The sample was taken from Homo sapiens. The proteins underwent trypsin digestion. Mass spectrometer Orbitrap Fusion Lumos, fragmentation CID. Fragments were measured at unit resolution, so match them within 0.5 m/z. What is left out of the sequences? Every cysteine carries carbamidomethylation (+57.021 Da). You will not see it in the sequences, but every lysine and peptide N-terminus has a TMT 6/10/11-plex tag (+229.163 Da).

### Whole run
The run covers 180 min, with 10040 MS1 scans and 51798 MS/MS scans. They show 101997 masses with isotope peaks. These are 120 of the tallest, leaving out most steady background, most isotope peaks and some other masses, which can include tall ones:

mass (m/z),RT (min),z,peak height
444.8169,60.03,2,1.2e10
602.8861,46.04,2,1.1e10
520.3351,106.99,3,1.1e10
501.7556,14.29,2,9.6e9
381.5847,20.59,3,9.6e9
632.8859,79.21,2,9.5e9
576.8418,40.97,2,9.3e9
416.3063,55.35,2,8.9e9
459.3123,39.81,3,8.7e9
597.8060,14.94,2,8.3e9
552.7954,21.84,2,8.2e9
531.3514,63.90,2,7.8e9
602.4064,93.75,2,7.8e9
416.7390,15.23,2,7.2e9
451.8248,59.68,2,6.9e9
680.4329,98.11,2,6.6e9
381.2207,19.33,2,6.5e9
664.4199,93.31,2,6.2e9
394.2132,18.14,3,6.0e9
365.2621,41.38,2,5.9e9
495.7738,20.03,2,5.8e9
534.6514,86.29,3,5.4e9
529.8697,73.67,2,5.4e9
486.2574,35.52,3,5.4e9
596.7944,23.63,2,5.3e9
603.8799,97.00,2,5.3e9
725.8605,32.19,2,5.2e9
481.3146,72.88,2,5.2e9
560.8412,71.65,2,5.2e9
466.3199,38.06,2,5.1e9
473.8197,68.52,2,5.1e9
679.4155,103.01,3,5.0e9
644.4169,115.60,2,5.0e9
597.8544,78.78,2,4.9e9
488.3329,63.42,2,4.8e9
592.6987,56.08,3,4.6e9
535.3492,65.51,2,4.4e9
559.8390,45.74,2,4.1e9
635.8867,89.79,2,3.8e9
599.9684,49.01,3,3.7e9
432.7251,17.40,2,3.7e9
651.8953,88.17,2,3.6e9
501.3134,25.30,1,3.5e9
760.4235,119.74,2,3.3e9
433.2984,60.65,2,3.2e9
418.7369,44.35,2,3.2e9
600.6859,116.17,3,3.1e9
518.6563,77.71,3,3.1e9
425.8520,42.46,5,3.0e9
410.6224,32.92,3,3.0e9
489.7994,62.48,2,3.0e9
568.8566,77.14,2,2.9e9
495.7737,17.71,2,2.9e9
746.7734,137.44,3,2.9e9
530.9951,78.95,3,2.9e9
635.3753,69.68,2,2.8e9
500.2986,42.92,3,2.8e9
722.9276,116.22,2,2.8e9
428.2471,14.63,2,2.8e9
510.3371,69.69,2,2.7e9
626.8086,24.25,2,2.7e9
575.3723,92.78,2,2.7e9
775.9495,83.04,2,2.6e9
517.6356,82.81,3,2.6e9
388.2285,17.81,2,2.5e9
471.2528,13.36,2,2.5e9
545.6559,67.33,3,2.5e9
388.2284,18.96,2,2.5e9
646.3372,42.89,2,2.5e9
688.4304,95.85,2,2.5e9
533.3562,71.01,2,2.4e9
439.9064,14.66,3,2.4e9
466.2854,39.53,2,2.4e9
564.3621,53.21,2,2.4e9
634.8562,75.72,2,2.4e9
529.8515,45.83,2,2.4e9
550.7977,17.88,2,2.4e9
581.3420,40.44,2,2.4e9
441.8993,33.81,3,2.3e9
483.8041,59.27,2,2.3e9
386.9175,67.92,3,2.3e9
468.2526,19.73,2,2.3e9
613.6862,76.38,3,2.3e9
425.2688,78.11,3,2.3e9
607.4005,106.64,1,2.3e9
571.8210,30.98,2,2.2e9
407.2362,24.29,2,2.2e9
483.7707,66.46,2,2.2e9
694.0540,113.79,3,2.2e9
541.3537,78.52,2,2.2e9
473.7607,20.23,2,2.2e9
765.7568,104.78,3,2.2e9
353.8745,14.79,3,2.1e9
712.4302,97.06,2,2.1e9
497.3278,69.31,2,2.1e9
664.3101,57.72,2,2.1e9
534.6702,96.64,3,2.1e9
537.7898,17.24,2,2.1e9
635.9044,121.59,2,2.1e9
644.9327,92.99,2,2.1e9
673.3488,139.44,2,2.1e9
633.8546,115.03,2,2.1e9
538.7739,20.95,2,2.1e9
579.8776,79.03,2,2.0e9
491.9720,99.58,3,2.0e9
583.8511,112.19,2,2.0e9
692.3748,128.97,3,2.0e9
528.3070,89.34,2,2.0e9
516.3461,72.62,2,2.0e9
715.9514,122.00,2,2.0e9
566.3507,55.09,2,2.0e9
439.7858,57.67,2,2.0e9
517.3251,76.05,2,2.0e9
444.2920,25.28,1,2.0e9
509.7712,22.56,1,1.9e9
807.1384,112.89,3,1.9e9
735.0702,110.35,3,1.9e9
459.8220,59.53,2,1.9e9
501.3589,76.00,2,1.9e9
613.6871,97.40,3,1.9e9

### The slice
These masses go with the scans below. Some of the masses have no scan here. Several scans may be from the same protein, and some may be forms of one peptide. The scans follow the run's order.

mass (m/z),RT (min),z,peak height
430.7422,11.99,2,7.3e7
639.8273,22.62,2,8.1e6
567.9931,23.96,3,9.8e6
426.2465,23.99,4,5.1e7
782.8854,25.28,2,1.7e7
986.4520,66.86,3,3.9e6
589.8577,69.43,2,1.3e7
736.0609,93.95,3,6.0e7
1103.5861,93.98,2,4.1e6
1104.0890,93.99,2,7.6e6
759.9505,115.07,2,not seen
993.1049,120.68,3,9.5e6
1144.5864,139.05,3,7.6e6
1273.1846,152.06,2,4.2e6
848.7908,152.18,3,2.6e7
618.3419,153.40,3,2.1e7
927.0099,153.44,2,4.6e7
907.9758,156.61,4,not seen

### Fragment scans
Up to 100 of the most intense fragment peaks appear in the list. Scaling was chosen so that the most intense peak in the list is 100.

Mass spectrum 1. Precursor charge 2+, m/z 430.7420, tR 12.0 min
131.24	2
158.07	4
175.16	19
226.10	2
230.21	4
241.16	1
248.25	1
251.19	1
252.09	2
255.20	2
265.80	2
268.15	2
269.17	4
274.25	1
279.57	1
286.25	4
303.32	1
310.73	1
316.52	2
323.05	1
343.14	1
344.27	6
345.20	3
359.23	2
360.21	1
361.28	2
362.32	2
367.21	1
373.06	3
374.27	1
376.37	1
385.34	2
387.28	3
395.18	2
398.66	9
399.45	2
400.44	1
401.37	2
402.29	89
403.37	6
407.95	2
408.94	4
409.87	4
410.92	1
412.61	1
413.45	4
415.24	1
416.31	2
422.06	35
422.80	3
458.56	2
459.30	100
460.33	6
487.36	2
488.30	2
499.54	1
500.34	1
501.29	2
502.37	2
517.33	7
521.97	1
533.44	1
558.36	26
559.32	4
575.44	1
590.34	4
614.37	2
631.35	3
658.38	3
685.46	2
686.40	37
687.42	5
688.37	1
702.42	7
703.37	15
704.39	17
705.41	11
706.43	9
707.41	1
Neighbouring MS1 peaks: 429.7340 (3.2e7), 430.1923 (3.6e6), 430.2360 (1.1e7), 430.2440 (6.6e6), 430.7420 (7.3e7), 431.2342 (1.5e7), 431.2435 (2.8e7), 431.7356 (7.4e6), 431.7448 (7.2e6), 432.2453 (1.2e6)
Likeliest peptide: GGDGAVR
Estimated confidence: 0.70
Protein: Ensconsin (MAP7, Q14244), if the peptide is right
Peaks accounted for:
* 459.30 = b3
* 402.29 = y4
* 686.40 = b6
* 422.06 = prec-H2O++
* 175.16 = y1
* 517.33 = y5
* 403.37 = y4 iso1
* 460.33 = b3 iso1
* 344.27 = b2
* 687.42 = b6 iso1
* 158.07 = y1-NH3
* 658.38 = a6
* 488.30 = a4

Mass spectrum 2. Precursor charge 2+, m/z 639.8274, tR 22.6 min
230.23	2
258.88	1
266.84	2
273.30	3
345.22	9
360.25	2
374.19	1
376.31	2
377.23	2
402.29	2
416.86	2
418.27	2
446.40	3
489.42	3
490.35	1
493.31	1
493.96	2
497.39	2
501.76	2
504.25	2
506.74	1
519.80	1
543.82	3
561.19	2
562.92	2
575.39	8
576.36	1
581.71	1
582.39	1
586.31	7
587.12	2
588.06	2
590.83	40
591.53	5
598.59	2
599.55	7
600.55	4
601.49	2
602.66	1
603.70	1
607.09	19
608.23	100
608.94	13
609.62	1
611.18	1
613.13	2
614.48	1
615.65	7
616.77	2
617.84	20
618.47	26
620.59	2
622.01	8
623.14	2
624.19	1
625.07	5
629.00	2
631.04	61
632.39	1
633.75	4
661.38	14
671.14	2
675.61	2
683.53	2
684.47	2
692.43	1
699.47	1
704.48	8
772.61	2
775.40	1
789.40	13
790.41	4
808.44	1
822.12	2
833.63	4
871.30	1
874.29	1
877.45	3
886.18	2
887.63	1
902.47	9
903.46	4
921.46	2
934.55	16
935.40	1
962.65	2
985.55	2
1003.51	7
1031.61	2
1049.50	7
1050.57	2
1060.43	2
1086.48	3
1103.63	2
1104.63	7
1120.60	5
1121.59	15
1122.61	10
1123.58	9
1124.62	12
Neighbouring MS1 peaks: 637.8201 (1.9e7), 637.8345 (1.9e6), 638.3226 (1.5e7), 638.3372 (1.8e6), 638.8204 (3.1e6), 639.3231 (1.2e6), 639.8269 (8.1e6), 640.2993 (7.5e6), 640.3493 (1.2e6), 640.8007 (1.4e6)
Likeliest peptide: N(+0.98)GSEGNITTR
Estimated confidence: 0.99
Protein: Homeobox protein cut-like 1 (CUX1, P39880)
Peaks accounted for:
* 631.04 = prec-H2O++
* 618.47 = b4
* 934.55 = y9
* 661.38 = y6
* 789.40 = b6
* 902.47 = b7
* 345.22 = b1
* 1104.63 = b9
* 1003.51 = b8
* 586.31 = y5-H2O
* 903.46 = b7 iso1
* 1086.48 = b9-H2O
* 877.45 = y8
* 489.42 = b3
* 587.12 = y5-H2O iso1
* 935.40 = y9 iso1

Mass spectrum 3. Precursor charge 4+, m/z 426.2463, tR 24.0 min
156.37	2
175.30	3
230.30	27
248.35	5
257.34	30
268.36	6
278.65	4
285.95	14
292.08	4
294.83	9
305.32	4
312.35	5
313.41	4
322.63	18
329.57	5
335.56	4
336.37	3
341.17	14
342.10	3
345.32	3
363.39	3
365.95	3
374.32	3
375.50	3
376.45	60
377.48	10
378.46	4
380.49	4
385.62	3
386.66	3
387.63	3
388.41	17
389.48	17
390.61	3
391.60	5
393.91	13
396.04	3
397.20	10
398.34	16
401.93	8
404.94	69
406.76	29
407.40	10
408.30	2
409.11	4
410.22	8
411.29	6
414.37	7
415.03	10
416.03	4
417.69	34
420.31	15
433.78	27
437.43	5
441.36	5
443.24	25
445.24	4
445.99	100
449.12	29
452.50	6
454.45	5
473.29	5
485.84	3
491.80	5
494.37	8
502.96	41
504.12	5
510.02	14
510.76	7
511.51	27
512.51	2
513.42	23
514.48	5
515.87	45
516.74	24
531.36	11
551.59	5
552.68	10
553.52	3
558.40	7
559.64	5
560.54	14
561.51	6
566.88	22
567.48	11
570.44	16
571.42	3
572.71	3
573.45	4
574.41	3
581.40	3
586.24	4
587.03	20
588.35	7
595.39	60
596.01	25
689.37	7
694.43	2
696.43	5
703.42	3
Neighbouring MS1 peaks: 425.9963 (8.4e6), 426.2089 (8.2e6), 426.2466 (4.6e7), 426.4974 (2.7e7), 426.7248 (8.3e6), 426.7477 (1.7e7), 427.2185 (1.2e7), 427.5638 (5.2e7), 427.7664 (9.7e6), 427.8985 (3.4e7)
Likeliest peptide: KGMDNQGHK
Estimated confidence: 0.99
Protein: Transcriptional regulator ATRX (ATRX, P46100)
Peaks accounted for:
* 445.99 = b4++
* 595.39 = b7++
* 376.45 = y1
* 502.96 = b5++
* 257.34 = y2++
* 406.76 = y5++
* 443.24 = b8+++
* 513.42 = y2
* 566.88 = b6++
* 388.41 = b3++
* 570.44 = y3
* 285.95 = y3++
* 377.48 = y1 iso1
* 514.48 = y2 iso1
* 571.42 = y3 iso1

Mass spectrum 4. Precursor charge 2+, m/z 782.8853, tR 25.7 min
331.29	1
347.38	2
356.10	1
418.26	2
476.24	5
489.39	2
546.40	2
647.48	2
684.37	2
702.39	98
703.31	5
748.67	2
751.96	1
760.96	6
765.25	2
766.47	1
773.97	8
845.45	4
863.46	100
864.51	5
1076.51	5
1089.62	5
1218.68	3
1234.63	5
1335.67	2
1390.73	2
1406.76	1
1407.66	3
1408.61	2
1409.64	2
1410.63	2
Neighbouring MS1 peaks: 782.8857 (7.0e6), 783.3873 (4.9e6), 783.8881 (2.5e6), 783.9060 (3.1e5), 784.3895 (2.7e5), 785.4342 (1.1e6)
Likeliest peptide: TSAGTTDPEEATR
Estimated confidence: 0.99
Protein: Ensconsin (MAP7, Q14244)
Peaks accounted for:
* 863.46 = b7
* 702.39 = y6
* 773.97 = prec-H2O++
* 864.51 = b7 iso1
* 703.31 = y6 iso1
* 1089.62 = b9
* 476.24 = y4
* 1234.63 = y12
* 1076.51 = y10
* 845.45 = b7-H2O
* 1218.68 = b10
* 347.38 = y3
* 489.39 = b3
* 684.37 = y6-H2O
* 546.40 = b4
* 1390.73 = b12
* 331.29 = b1

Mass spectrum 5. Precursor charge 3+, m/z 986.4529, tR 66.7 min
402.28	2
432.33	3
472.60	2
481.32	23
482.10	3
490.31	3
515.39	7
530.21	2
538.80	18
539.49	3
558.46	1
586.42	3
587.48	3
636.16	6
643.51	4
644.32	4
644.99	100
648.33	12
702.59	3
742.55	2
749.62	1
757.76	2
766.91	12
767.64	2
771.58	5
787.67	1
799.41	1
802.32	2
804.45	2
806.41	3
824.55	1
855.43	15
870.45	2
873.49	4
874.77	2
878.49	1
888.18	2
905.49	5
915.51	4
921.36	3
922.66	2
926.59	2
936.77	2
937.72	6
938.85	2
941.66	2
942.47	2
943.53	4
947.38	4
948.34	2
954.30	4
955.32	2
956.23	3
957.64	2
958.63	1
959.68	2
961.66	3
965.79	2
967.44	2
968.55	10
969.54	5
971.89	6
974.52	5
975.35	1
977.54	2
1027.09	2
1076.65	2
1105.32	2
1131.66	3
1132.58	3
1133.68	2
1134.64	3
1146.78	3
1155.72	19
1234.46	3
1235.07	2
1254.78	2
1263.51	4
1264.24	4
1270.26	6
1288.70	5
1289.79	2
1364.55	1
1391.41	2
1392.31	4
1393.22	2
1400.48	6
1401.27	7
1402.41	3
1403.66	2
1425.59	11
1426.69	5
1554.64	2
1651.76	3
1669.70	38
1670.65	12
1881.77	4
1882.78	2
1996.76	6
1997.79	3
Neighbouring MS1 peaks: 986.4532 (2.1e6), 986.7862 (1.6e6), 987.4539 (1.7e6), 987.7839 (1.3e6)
Likeliest peptide: SDTDTGVCSGTDEDPDDKNAPFR
Estimated confidence: 0.99
Protein: WD repeat-containing protein 44 (WDR44, Q5JSH3)
Peaks accounted for:
* 644.99 = y9++
* 1669.70 = b14
* 481.32 = y6++
* 1155.72 = y19++
* 538.80 = y7++
* 1670.65 = b14 iso1
* 766.91 = y11++
* 648.33 = b4
* 1425.59 = b12
* 1996.76 = b17
* 1270.26 = b20++
* 905.49 = b7
* 1426.69 = b12 iso1
* 1288.70 = y9
* 1392.31 = b22++
* 1263.51 = y21++
* 1881.77 = b16
* 961.66 = y6
* 586.42 = y5-H2O
* 806.41 = b6
* 1234.46 = b19++
* 432.33 = b2
* 1997.79 = b17 iso1
* 490.31 = y4
* 1651.76 = b14-H2O
* 1554.64 = b13
* 1289.79 = y9 iso1
* 1882.78 = b16 iso1

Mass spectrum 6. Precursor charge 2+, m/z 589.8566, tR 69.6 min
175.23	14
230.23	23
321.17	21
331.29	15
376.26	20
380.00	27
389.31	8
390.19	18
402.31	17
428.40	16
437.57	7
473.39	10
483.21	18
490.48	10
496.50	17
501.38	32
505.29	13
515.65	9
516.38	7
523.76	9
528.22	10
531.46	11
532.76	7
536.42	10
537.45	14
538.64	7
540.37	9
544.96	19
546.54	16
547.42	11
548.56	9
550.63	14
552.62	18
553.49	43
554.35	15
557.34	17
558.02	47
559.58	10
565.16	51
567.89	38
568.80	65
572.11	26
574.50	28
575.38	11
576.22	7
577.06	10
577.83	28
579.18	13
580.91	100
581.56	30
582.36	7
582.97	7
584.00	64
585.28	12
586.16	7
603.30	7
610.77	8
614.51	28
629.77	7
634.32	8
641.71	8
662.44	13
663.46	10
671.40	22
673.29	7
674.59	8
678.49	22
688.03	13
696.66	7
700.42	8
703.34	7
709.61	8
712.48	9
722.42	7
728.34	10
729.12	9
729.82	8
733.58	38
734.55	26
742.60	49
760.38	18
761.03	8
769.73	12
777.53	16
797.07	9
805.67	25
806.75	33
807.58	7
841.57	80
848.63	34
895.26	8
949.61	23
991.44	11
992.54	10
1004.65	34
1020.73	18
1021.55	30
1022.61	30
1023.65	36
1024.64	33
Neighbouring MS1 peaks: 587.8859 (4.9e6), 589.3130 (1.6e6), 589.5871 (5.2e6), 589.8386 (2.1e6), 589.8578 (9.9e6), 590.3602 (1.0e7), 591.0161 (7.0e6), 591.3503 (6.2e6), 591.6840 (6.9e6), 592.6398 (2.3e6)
Likeliest peptide: TAVIGAVYR
Estimated confidence: 0.99
Protein: Multidrug resistance-associated protein 1 (ABCC1, P33527)
Peaks accounted for:
* 580.91 = prec-H2O++
* 841.57 = b7
* 565.16 = y5
* 742.60 = b6
* 1004.65 = b8
* 848.63 = y8
* 501.38 = b3
* 614.51 = b4
* 678.49 = y6
* 671.40 = b5
* 321.17 = y2-NH3
* 483.21 = b3-H2O
* 402.31 = b2
* 777.53 = y7
* 331.29 = b1
* 175.23 = y1
* 473.39 = a3
* 389.31 = y7++

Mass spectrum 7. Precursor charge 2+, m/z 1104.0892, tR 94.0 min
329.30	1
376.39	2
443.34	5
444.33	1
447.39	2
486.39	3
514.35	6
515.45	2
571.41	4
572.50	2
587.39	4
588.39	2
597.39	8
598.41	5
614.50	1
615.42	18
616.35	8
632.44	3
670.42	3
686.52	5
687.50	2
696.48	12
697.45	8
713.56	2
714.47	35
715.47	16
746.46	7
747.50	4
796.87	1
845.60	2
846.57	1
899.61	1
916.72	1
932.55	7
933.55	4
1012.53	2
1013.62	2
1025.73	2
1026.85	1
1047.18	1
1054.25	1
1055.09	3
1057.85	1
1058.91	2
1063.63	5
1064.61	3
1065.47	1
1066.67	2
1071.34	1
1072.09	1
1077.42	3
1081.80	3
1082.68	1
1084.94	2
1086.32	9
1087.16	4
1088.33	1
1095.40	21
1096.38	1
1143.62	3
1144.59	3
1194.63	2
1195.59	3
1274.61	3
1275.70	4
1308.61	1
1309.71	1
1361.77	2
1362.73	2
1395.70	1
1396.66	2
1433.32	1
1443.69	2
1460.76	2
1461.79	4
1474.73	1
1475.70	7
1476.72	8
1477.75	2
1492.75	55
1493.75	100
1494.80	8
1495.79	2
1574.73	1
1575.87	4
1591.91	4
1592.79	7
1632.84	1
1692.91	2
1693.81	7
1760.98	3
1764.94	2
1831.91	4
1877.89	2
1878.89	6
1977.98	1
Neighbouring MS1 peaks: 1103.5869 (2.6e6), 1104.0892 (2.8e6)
Likeliest peptide: VNATVPSN(+0.98)MMSVNGQAK
Estimated confidence: 0.60
Next best: VNATVPSNMMSVN(+0.98)GQAK 0.25
Protein: Golgi resident protein GCP60 (ACBD3, Q9H3P7)
Peaks accounted for (first sequence):
* 1493.75 = y12
* 714.47 = b5
* 1095.40 = prec-H2O++
* 615.42 = b4
* 715.47 = b5 iso1
* 696.48 = b5-H2O
* 616.35 = b4 iso1
* 1476.72 = y12-NH3
* 597.39 = b4-H2O
* 1494.80 = y12 iso1
* 746.46 = y5
* 1592.79 = y13
* 1475.70 = y12-H2O
* 932.55 = y7
* 1693.81 = y14
* 514.35 = b3
* 1878.89 = y16
* 1063.63 = y8
* 443.34 = b2
* 686.52 = a5
* 1275.70 = b10
* 1461.79 = b12
* 933.55 = y7 iso1
* 1831.91 = b16
* 587.39 = a4
* 1064.61 = y8 iso1
* 1144.59 = b9
* 632.44 = y4
* 1760.98 = b15
* 486.39 = a3
* 1764.94 = y15
* 845.60 = y6
* 1362.73 = b11
* 447.39 = y2
* 1477.75 = y12-NH3 iso1
* 515.45 = b3 iso1
* 444.33 = b2 iso1
* 1632.84 = b14
* 846.57 = y6 iso1

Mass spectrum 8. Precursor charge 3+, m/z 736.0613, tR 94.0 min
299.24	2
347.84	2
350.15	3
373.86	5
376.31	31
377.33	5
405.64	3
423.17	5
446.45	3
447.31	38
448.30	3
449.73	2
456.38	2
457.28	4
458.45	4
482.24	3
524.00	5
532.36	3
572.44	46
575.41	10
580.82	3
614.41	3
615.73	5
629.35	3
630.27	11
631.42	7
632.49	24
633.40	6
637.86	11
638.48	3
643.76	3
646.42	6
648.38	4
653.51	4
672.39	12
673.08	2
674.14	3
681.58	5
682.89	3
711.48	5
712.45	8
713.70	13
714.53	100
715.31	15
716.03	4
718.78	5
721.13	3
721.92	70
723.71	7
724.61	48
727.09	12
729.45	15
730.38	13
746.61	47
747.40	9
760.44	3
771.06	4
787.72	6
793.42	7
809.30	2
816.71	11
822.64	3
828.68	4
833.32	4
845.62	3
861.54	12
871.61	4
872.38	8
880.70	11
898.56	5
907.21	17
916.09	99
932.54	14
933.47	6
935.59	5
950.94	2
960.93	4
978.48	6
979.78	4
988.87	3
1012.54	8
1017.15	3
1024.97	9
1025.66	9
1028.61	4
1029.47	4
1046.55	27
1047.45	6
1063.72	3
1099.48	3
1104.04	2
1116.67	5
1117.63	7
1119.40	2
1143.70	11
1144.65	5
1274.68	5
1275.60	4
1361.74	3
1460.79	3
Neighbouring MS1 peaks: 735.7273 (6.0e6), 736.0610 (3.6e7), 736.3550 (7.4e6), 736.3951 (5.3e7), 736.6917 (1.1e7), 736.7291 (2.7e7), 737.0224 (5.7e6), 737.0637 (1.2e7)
Likeliest peptide: VNATVPSNMMSVNGQAK
Estimated confidence: 0.99
Protein: Golgi resident protein GCP60 (ACBD3, Q9H3P7)
Peaks accounted for:
* 714.53 = b5
* 916.09 = b16++
* 721.92 = b12-H2O++
* 746.61 = y5
* 572.44 = b9++
* 447.31 = y2
* 376.31 = y1
* 632.49 = y4
* 907.21 = b16-H2O++
* 729.45 = y5-NH3
* 932.54 = y7
* 672.39 = b11-H2O++
* 816.71 = b14++
* 1143.70 = b9
* 880.70 = b15++
* 637.86 = b10++
* 575.41 = y3
* 1012.54 = b8
* 633.40 = y4 iso1
* 933.47 = y7 iso1
* 898.56 = b7
* 377.33 = y1 iso1
* 1274.68 = b10
* 1144.65 = b9 iso1
* 1275.60 = b10 iso1
* 1063.72 = y8
* 1361.74 = b11
* 845.62 = y6
* 532.36 = y8++
* 614.41 = y4-H2O
* 1460.79 = b12
* 448.30 = y2 iso1

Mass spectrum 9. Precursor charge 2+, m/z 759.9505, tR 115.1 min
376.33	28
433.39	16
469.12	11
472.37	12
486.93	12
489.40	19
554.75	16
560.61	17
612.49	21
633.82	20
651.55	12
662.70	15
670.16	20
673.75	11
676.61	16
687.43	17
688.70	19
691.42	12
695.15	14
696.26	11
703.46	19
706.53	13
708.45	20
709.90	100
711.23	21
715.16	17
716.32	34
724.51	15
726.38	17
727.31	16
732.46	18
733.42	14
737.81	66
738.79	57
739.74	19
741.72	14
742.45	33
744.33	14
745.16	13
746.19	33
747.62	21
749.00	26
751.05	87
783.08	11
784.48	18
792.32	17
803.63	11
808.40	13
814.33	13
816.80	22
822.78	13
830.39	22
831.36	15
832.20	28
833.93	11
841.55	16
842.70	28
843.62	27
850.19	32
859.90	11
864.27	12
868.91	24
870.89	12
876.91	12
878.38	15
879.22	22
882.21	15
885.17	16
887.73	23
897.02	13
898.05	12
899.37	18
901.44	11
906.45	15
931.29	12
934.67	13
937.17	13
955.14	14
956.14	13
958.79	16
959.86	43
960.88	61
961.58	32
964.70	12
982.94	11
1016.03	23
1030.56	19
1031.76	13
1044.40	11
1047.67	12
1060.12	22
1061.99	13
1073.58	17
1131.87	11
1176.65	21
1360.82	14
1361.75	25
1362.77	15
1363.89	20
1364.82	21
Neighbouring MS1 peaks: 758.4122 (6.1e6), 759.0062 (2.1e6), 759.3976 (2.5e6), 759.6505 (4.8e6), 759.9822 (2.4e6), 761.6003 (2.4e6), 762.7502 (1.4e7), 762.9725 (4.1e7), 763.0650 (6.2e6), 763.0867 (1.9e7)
Likeliest peptide: LELMNAELK
Estimated confidence: 0.90
Protein: Jun dimerization protein 2 (JDP2, Q8WYK2)
Peaks accounted for:
* 751.05 = prec-H2O++
* 716.32 = b4
* 376.33 = y1
* 830.39 = b5
* 1176.65 = y8
* 1030.56 = b7 or y7-NH3
* 489.40 = y2
* 472.37 = b2
* 1047.67 = y7
* 901.44 = b6

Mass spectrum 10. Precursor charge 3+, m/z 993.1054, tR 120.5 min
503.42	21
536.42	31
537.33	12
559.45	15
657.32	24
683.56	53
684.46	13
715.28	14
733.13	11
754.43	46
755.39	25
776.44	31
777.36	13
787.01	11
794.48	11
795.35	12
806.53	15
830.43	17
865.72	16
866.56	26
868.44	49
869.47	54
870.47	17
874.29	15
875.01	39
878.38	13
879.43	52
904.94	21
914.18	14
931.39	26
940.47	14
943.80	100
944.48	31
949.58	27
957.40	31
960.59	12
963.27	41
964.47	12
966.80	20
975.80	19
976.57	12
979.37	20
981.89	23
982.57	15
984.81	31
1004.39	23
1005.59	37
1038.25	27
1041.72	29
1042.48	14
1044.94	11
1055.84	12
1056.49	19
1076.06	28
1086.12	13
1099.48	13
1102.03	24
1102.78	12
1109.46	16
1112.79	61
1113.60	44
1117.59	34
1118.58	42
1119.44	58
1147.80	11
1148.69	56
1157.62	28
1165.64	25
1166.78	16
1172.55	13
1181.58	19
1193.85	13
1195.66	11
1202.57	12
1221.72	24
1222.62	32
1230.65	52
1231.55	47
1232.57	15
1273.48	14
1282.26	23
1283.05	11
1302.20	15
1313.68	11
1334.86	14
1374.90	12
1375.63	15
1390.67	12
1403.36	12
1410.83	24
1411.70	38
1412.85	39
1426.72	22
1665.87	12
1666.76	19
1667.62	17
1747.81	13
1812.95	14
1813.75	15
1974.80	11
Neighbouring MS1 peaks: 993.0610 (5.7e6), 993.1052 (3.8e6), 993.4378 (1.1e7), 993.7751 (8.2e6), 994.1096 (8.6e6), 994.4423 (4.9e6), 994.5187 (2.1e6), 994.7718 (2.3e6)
Likeliest peptide: WCAEGGNLICCDFCHNAFCK
Estimated confidence: 0.99
Protein: Transcriptional regulator ATRX (ATRX, P46100)
Peaks accounted for:
* 1112.79 = b16++
* 683.56 = y3
* 1230.65 = b9
* 868.44 = y5
* 1231.55 = b9 iso1
* 754.43 = y4
* 1005.59 = y6
* 1117.59 = b8
* 536.42 = y2
* 776.44 = b4
* 755.39 = y4 iso1
* 1165.64 = y7
* 1221.72 = b18++
* 1004.39 = b7
* 503.42 = y6++
* 1166.78 = y7 iso1
* 1813.75 = b13 iso1
* 874.29 = y11++
* 1812.95 = b13
* 777.36 = b4 iso1
* 684.46 = y3 iso1
* 1747.81 = y11
* 1665.87 = b12
* 537.33 = y2 iso1
* 1390.67 = b10
* 1055.84 = b15++
* 794.48 = y10++

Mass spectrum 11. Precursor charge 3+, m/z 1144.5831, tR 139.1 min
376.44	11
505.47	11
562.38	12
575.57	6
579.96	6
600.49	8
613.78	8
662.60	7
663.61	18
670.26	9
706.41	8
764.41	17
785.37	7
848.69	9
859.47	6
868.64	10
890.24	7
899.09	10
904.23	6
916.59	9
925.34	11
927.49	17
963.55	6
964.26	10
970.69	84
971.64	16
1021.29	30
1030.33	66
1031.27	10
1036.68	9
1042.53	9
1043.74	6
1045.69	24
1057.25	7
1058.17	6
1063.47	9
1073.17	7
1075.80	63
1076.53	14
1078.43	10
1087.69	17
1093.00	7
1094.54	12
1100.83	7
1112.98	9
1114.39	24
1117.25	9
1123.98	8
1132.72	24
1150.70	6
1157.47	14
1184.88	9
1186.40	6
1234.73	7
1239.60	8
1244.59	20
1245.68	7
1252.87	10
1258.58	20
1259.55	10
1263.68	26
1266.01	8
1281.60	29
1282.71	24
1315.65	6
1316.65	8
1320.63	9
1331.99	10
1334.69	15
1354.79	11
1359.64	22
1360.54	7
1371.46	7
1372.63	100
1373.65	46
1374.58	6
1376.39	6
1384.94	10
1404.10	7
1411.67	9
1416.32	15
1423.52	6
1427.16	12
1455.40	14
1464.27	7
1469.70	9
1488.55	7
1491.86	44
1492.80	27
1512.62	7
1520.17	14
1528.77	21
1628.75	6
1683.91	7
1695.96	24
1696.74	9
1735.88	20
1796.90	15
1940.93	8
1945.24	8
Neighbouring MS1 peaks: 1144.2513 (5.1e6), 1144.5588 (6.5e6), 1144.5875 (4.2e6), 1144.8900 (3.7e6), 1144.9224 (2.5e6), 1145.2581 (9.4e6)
Likeliest peptide: ALWLSDNQSQPLLTFQ(+0.98)TDTDYTTGEK
Estimated confidence: 0.85
Next best: ALWLSDNQSQPLLTFQTDTDYTTGEK as its M+1 isotope 0.05
Either deamidation, or the instrument picked a heavier isotope.
Protein: Leucine-rich repeat-containing protein 1 (LRRC1, Q9BTT6)
Peaks accounted for (first sequence):
* 1372.63 = b10
* 1030.33 = y16++
* 1373.65 = b10 iso1
* 1695.96 = b13
* 1359.64 = y10
* 1528.77 = b25++
* 1258.58 = y9
* 1244.59 = b9
* 927.49 = y6
* 764.41 = y5
* 1087.69 = b17++
* 1334.69 = b21++
* 1796.90 = b14
* 1157.47 = b8
* 1455.40 = b24-H2O++
* 562.38 = y3
* 1094.54 = y17++
* 925.34 = y14++
* 899.09 = b14++
* 1259.55 = y9 iso1
* 848.69 = b13++
* 1469.70 = b11
* 1042.53 = y7
* 916.59 = y14-H2O++
* 600.49 = b3
* 1316.65 = y21++
* 1245.68 = b9 iso1
* 1488.55 = y11
* 1464.27 = b24++
* 1360.54 = y10 iso1
* 1376.39 = b22-H2O++
* 963.55 = b15-H2O++

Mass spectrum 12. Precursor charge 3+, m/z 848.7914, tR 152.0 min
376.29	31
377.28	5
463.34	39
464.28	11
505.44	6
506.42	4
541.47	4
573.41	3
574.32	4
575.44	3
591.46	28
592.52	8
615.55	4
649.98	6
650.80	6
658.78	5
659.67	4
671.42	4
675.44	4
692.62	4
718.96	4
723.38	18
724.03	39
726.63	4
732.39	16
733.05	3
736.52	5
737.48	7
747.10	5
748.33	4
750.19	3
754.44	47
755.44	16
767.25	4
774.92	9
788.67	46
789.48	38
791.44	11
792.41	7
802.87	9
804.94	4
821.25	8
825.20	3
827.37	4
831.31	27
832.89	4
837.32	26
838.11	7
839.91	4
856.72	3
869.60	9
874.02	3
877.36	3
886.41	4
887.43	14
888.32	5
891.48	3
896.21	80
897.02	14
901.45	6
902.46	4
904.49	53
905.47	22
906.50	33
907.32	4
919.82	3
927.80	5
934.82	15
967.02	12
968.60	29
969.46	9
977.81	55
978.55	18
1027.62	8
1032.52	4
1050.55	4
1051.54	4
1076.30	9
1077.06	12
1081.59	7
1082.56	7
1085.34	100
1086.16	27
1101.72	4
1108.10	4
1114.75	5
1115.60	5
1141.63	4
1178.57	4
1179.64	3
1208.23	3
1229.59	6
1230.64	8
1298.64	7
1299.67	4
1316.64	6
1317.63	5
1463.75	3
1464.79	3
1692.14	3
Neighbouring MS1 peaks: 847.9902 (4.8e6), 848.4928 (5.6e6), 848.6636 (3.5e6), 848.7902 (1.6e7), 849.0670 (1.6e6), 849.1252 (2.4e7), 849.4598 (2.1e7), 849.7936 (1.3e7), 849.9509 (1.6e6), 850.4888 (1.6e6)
Likeliest peptide: FLDGELPLDSFIDVYQSK
Estimated confidence: 0.99
Protein: Vacuolar protein sorting-associated protein 37B (VPS37B, Q9H9H4)
Peaks accounted for:
* 1085.34 = b17++
* 896.21 = b14++
* 977.81 = b15++
* 904.49 = b6
* 754.44 = y4
* 788.67 = b12++
* 463.34 = y2
* 376.29 = y1
* 968.60 = y6
* 591.46 = y3
* 905.47 = b6 iso1
* 723.38 = b11-H2O++
* 755.44 = y4 iso1
* 732.39 = b11++
* 464.28 = y2 iso1
* 791.44 = b5
* 969.46 = y6 iso1
* 1076.30 = b17-H2O++ or y17-NH3++
* 592.52 = y3 iso1
* 1081.59 = y7
* 1316.64 = b10
* 1229.59 = b9
* 1114.75 = b8
* 1317.63 = b10 iso1
* 736.52 = y4-H2O
* 574.32 = y3-NH3
* 1463.75 = b11
* 573.41 = y3-H2O
* 1464.79 = b11 iso1

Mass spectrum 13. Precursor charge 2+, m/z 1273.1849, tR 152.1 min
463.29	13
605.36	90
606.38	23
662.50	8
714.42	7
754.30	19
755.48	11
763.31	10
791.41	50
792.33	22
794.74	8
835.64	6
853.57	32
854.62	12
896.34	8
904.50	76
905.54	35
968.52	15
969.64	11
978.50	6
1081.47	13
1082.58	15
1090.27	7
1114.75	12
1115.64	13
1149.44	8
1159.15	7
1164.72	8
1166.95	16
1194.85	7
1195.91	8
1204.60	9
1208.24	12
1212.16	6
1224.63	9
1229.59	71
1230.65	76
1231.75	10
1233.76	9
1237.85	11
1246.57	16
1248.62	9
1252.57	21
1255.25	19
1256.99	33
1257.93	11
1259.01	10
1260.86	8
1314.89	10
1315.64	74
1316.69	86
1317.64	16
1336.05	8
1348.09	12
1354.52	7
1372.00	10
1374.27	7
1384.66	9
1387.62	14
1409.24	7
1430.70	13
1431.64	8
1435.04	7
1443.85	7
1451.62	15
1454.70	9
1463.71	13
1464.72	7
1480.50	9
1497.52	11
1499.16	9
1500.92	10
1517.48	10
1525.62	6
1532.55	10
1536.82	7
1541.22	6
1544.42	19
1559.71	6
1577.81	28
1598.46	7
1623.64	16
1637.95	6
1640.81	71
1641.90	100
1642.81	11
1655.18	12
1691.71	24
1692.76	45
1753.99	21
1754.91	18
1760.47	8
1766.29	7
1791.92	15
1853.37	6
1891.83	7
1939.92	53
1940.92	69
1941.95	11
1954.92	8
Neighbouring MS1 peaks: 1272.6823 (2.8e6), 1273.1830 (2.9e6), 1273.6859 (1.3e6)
Likeliest peptide: FLDGELPLDSFIDVYQSK as its M+1 isotope
Estimated confidence: 0.99
Protein: Vacuolar protein sorting-associated protein 37B (VPS37B, Q9H9H4)
Peaks accounted for:
* 605.36 = b3
* 1316.69 = b10
* 904.50 = b6
* 1315.64 = y9
* 1229.59 = b9
* 1640.81 = y12
* 1940.92 = y15 iso1
* 1939.92 = y15
* 791.41 = b5
* 905.54 = b6 iso1
* 853.57 = y5
* 1691.71 = b13
* 606.38 = b3 iso1
* 792.33 = b5 iso1
* 1753.99 = y13
* 754.30 = y4
* 1754.91 = y13 iso1
* 1317.64 = b10 iso1
* 968.52 = y6
* 1463.71 = b11
* 1430.70 = y10
* 463.29 = y2
* 1081.47 = y7
* 854.62 = y5 iso1
* 755.48 = y4 iso1
* 969.64 = y6 iso1
* 763.31 = a5 or y11-H2O++
* 1431.64 = y10 iso1
* 1464.72 = b11 iso1

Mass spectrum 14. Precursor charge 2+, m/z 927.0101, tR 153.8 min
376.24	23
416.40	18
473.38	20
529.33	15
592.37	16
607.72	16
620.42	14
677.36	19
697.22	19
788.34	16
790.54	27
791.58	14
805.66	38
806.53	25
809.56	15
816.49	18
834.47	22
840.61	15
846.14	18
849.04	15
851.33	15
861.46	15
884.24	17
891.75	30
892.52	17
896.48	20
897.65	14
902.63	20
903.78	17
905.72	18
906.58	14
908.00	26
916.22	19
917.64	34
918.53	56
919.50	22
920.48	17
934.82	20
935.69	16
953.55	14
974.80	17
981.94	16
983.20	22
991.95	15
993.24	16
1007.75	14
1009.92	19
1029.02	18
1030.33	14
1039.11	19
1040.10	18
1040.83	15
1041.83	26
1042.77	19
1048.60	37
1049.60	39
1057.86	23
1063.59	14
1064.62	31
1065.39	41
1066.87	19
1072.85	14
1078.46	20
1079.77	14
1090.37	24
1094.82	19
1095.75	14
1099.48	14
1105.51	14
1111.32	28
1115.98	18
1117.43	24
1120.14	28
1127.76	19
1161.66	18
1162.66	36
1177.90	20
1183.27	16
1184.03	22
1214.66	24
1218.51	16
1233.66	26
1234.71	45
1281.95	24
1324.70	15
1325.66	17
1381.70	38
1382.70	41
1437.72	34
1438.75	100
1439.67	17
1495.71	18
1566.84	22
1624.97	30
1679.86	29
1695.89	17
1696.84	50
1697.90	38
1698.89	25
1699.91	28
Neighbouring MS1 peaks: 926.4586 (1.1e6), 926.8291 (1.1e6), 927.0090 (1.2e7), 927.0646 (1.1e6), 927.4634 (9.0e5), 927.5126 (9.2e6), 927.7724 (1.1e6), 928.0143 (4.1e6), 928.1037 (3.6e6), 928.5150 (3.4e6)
Likeliest peptide: WGFGLEELYGLALR
Estimated confidence: 0.99
Protein: Golgi resident protein GCP60 (ACBD3, Q9H3P7)
Peaks accounted for:
* 1382.70 = b10 iso1
* 1381.70 = b10
* 805.66 = y7
* 1048.60 = b7
* 1437.72 = y13
* 790.54 = b5
* 1233.66 = y11
* 806.53 = y7 iso1
* 473.38 = b2
* 677.36 = b4
* 416.40 = b1
* 1161.66 = b8
* 592.37 = a3
* 1324.70 = b9
* 529.33 = y5
* 791.58 = b5 iso1
* 1063.59 = y9
* 620.42 = b3

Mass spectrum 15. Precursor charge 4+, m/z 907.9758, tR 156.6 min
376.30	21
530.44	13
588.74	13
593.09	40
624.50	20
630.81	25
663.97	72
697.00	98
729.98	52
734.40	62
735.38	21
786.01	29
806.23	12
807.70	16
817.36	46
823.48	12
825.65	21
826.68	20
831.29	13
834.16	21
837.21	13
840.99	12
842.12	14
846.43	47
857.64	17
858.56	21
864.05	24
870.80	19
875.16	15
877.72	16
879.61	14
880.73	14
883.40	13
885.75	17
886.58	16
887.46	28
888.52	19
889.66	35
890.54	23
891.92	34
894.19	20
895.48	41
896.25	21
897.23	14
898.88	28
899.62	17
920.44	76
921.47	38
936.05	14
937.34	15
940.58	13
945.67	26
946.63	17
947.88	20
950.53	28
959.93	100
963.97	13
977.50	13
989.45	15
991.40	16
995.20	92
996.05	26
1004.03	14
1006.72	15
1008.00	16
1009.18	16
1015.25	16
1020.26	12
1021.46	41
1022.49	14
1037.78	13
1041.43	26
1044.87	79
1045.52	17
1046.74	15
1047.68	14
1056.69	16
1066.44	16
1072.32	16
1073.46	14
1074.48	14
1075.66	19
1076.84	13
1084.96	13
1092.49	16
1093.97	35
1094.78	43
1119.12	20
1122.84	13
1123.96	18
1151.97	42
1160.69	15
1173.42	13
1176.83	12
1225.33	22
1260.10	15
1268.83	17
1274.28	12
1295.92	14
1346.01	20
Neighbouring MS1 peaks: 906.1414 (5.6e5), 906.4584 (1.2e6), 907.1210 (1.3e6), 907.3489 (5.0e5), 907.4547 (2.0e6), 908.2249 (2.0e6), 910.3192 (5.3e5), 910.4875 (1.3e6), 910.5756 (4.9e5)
Likeliest peptide: unknown

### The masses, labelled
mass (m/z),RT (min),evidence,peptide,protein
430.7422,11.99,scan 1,GGDGAVR (uncertain),"MAP7, if the peptide is right"
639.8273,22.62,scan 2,N(+0.98)GSEGNITTR,CUX1
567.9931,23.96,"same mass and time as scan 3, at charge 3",KGMDNQGHK,ATRX
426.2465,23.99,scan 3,KGMDNQGHK,ATRX
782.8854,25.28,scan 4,TSAGTTDPEEATR,MAP7
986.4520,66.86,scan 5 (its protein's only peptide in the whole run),SDTDTGVCSGTDEDPDDKNAPFR,WDR44 (rests on one peptide)
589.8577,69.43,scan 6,TAVIGAVYR,ABCC1
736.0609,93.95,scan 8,VNATVPSNMMSVNGQAK,ACBD3
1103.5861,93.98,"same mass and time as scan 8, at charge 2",VNATVPSNMMSVNGQAK,ACBD3
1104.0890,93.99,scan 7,VNATVPSN(+0.98)MMSVNGQAK (uncertain),ACBD3
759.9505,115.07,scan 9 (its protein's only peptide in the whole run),LELMNAELK,JDP2 (rests on one peptide)
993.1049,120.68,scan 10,WCAEGGNLICCDFCHNAFCK,ATRX
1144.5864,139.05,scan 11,ALWLSDNQSQPLLTFQ(+0.98)TDTDYTTGEK,LRRC1
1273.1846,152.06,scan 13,FLDGELPLDSFIDVYQSK as its M+1 isotope,VPS37B
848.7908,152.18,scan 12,FLDGELPLDSFIDVYQSK,VPS37B
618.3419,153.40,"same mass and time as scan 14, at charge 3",WGFGLEELYGLALR,ACBD3
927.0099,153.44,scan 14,WGFGLEELYGLALR,ACBD3
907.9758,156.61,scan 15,no label,-

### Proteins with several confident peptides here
- Scans 3 and 10: 2 peptides of Transcriptional regulator ATRX (ATRX, P46100). These scans cover residues 222-241 and 858-866 of its 2492 residues.
- Scans 7, 8 and 14: 2 peptides of Golgi resident protein GCP60 (ACBD3, Q9H3P7). These scans cover residues 79-92 and 323-339 of its 528 residues.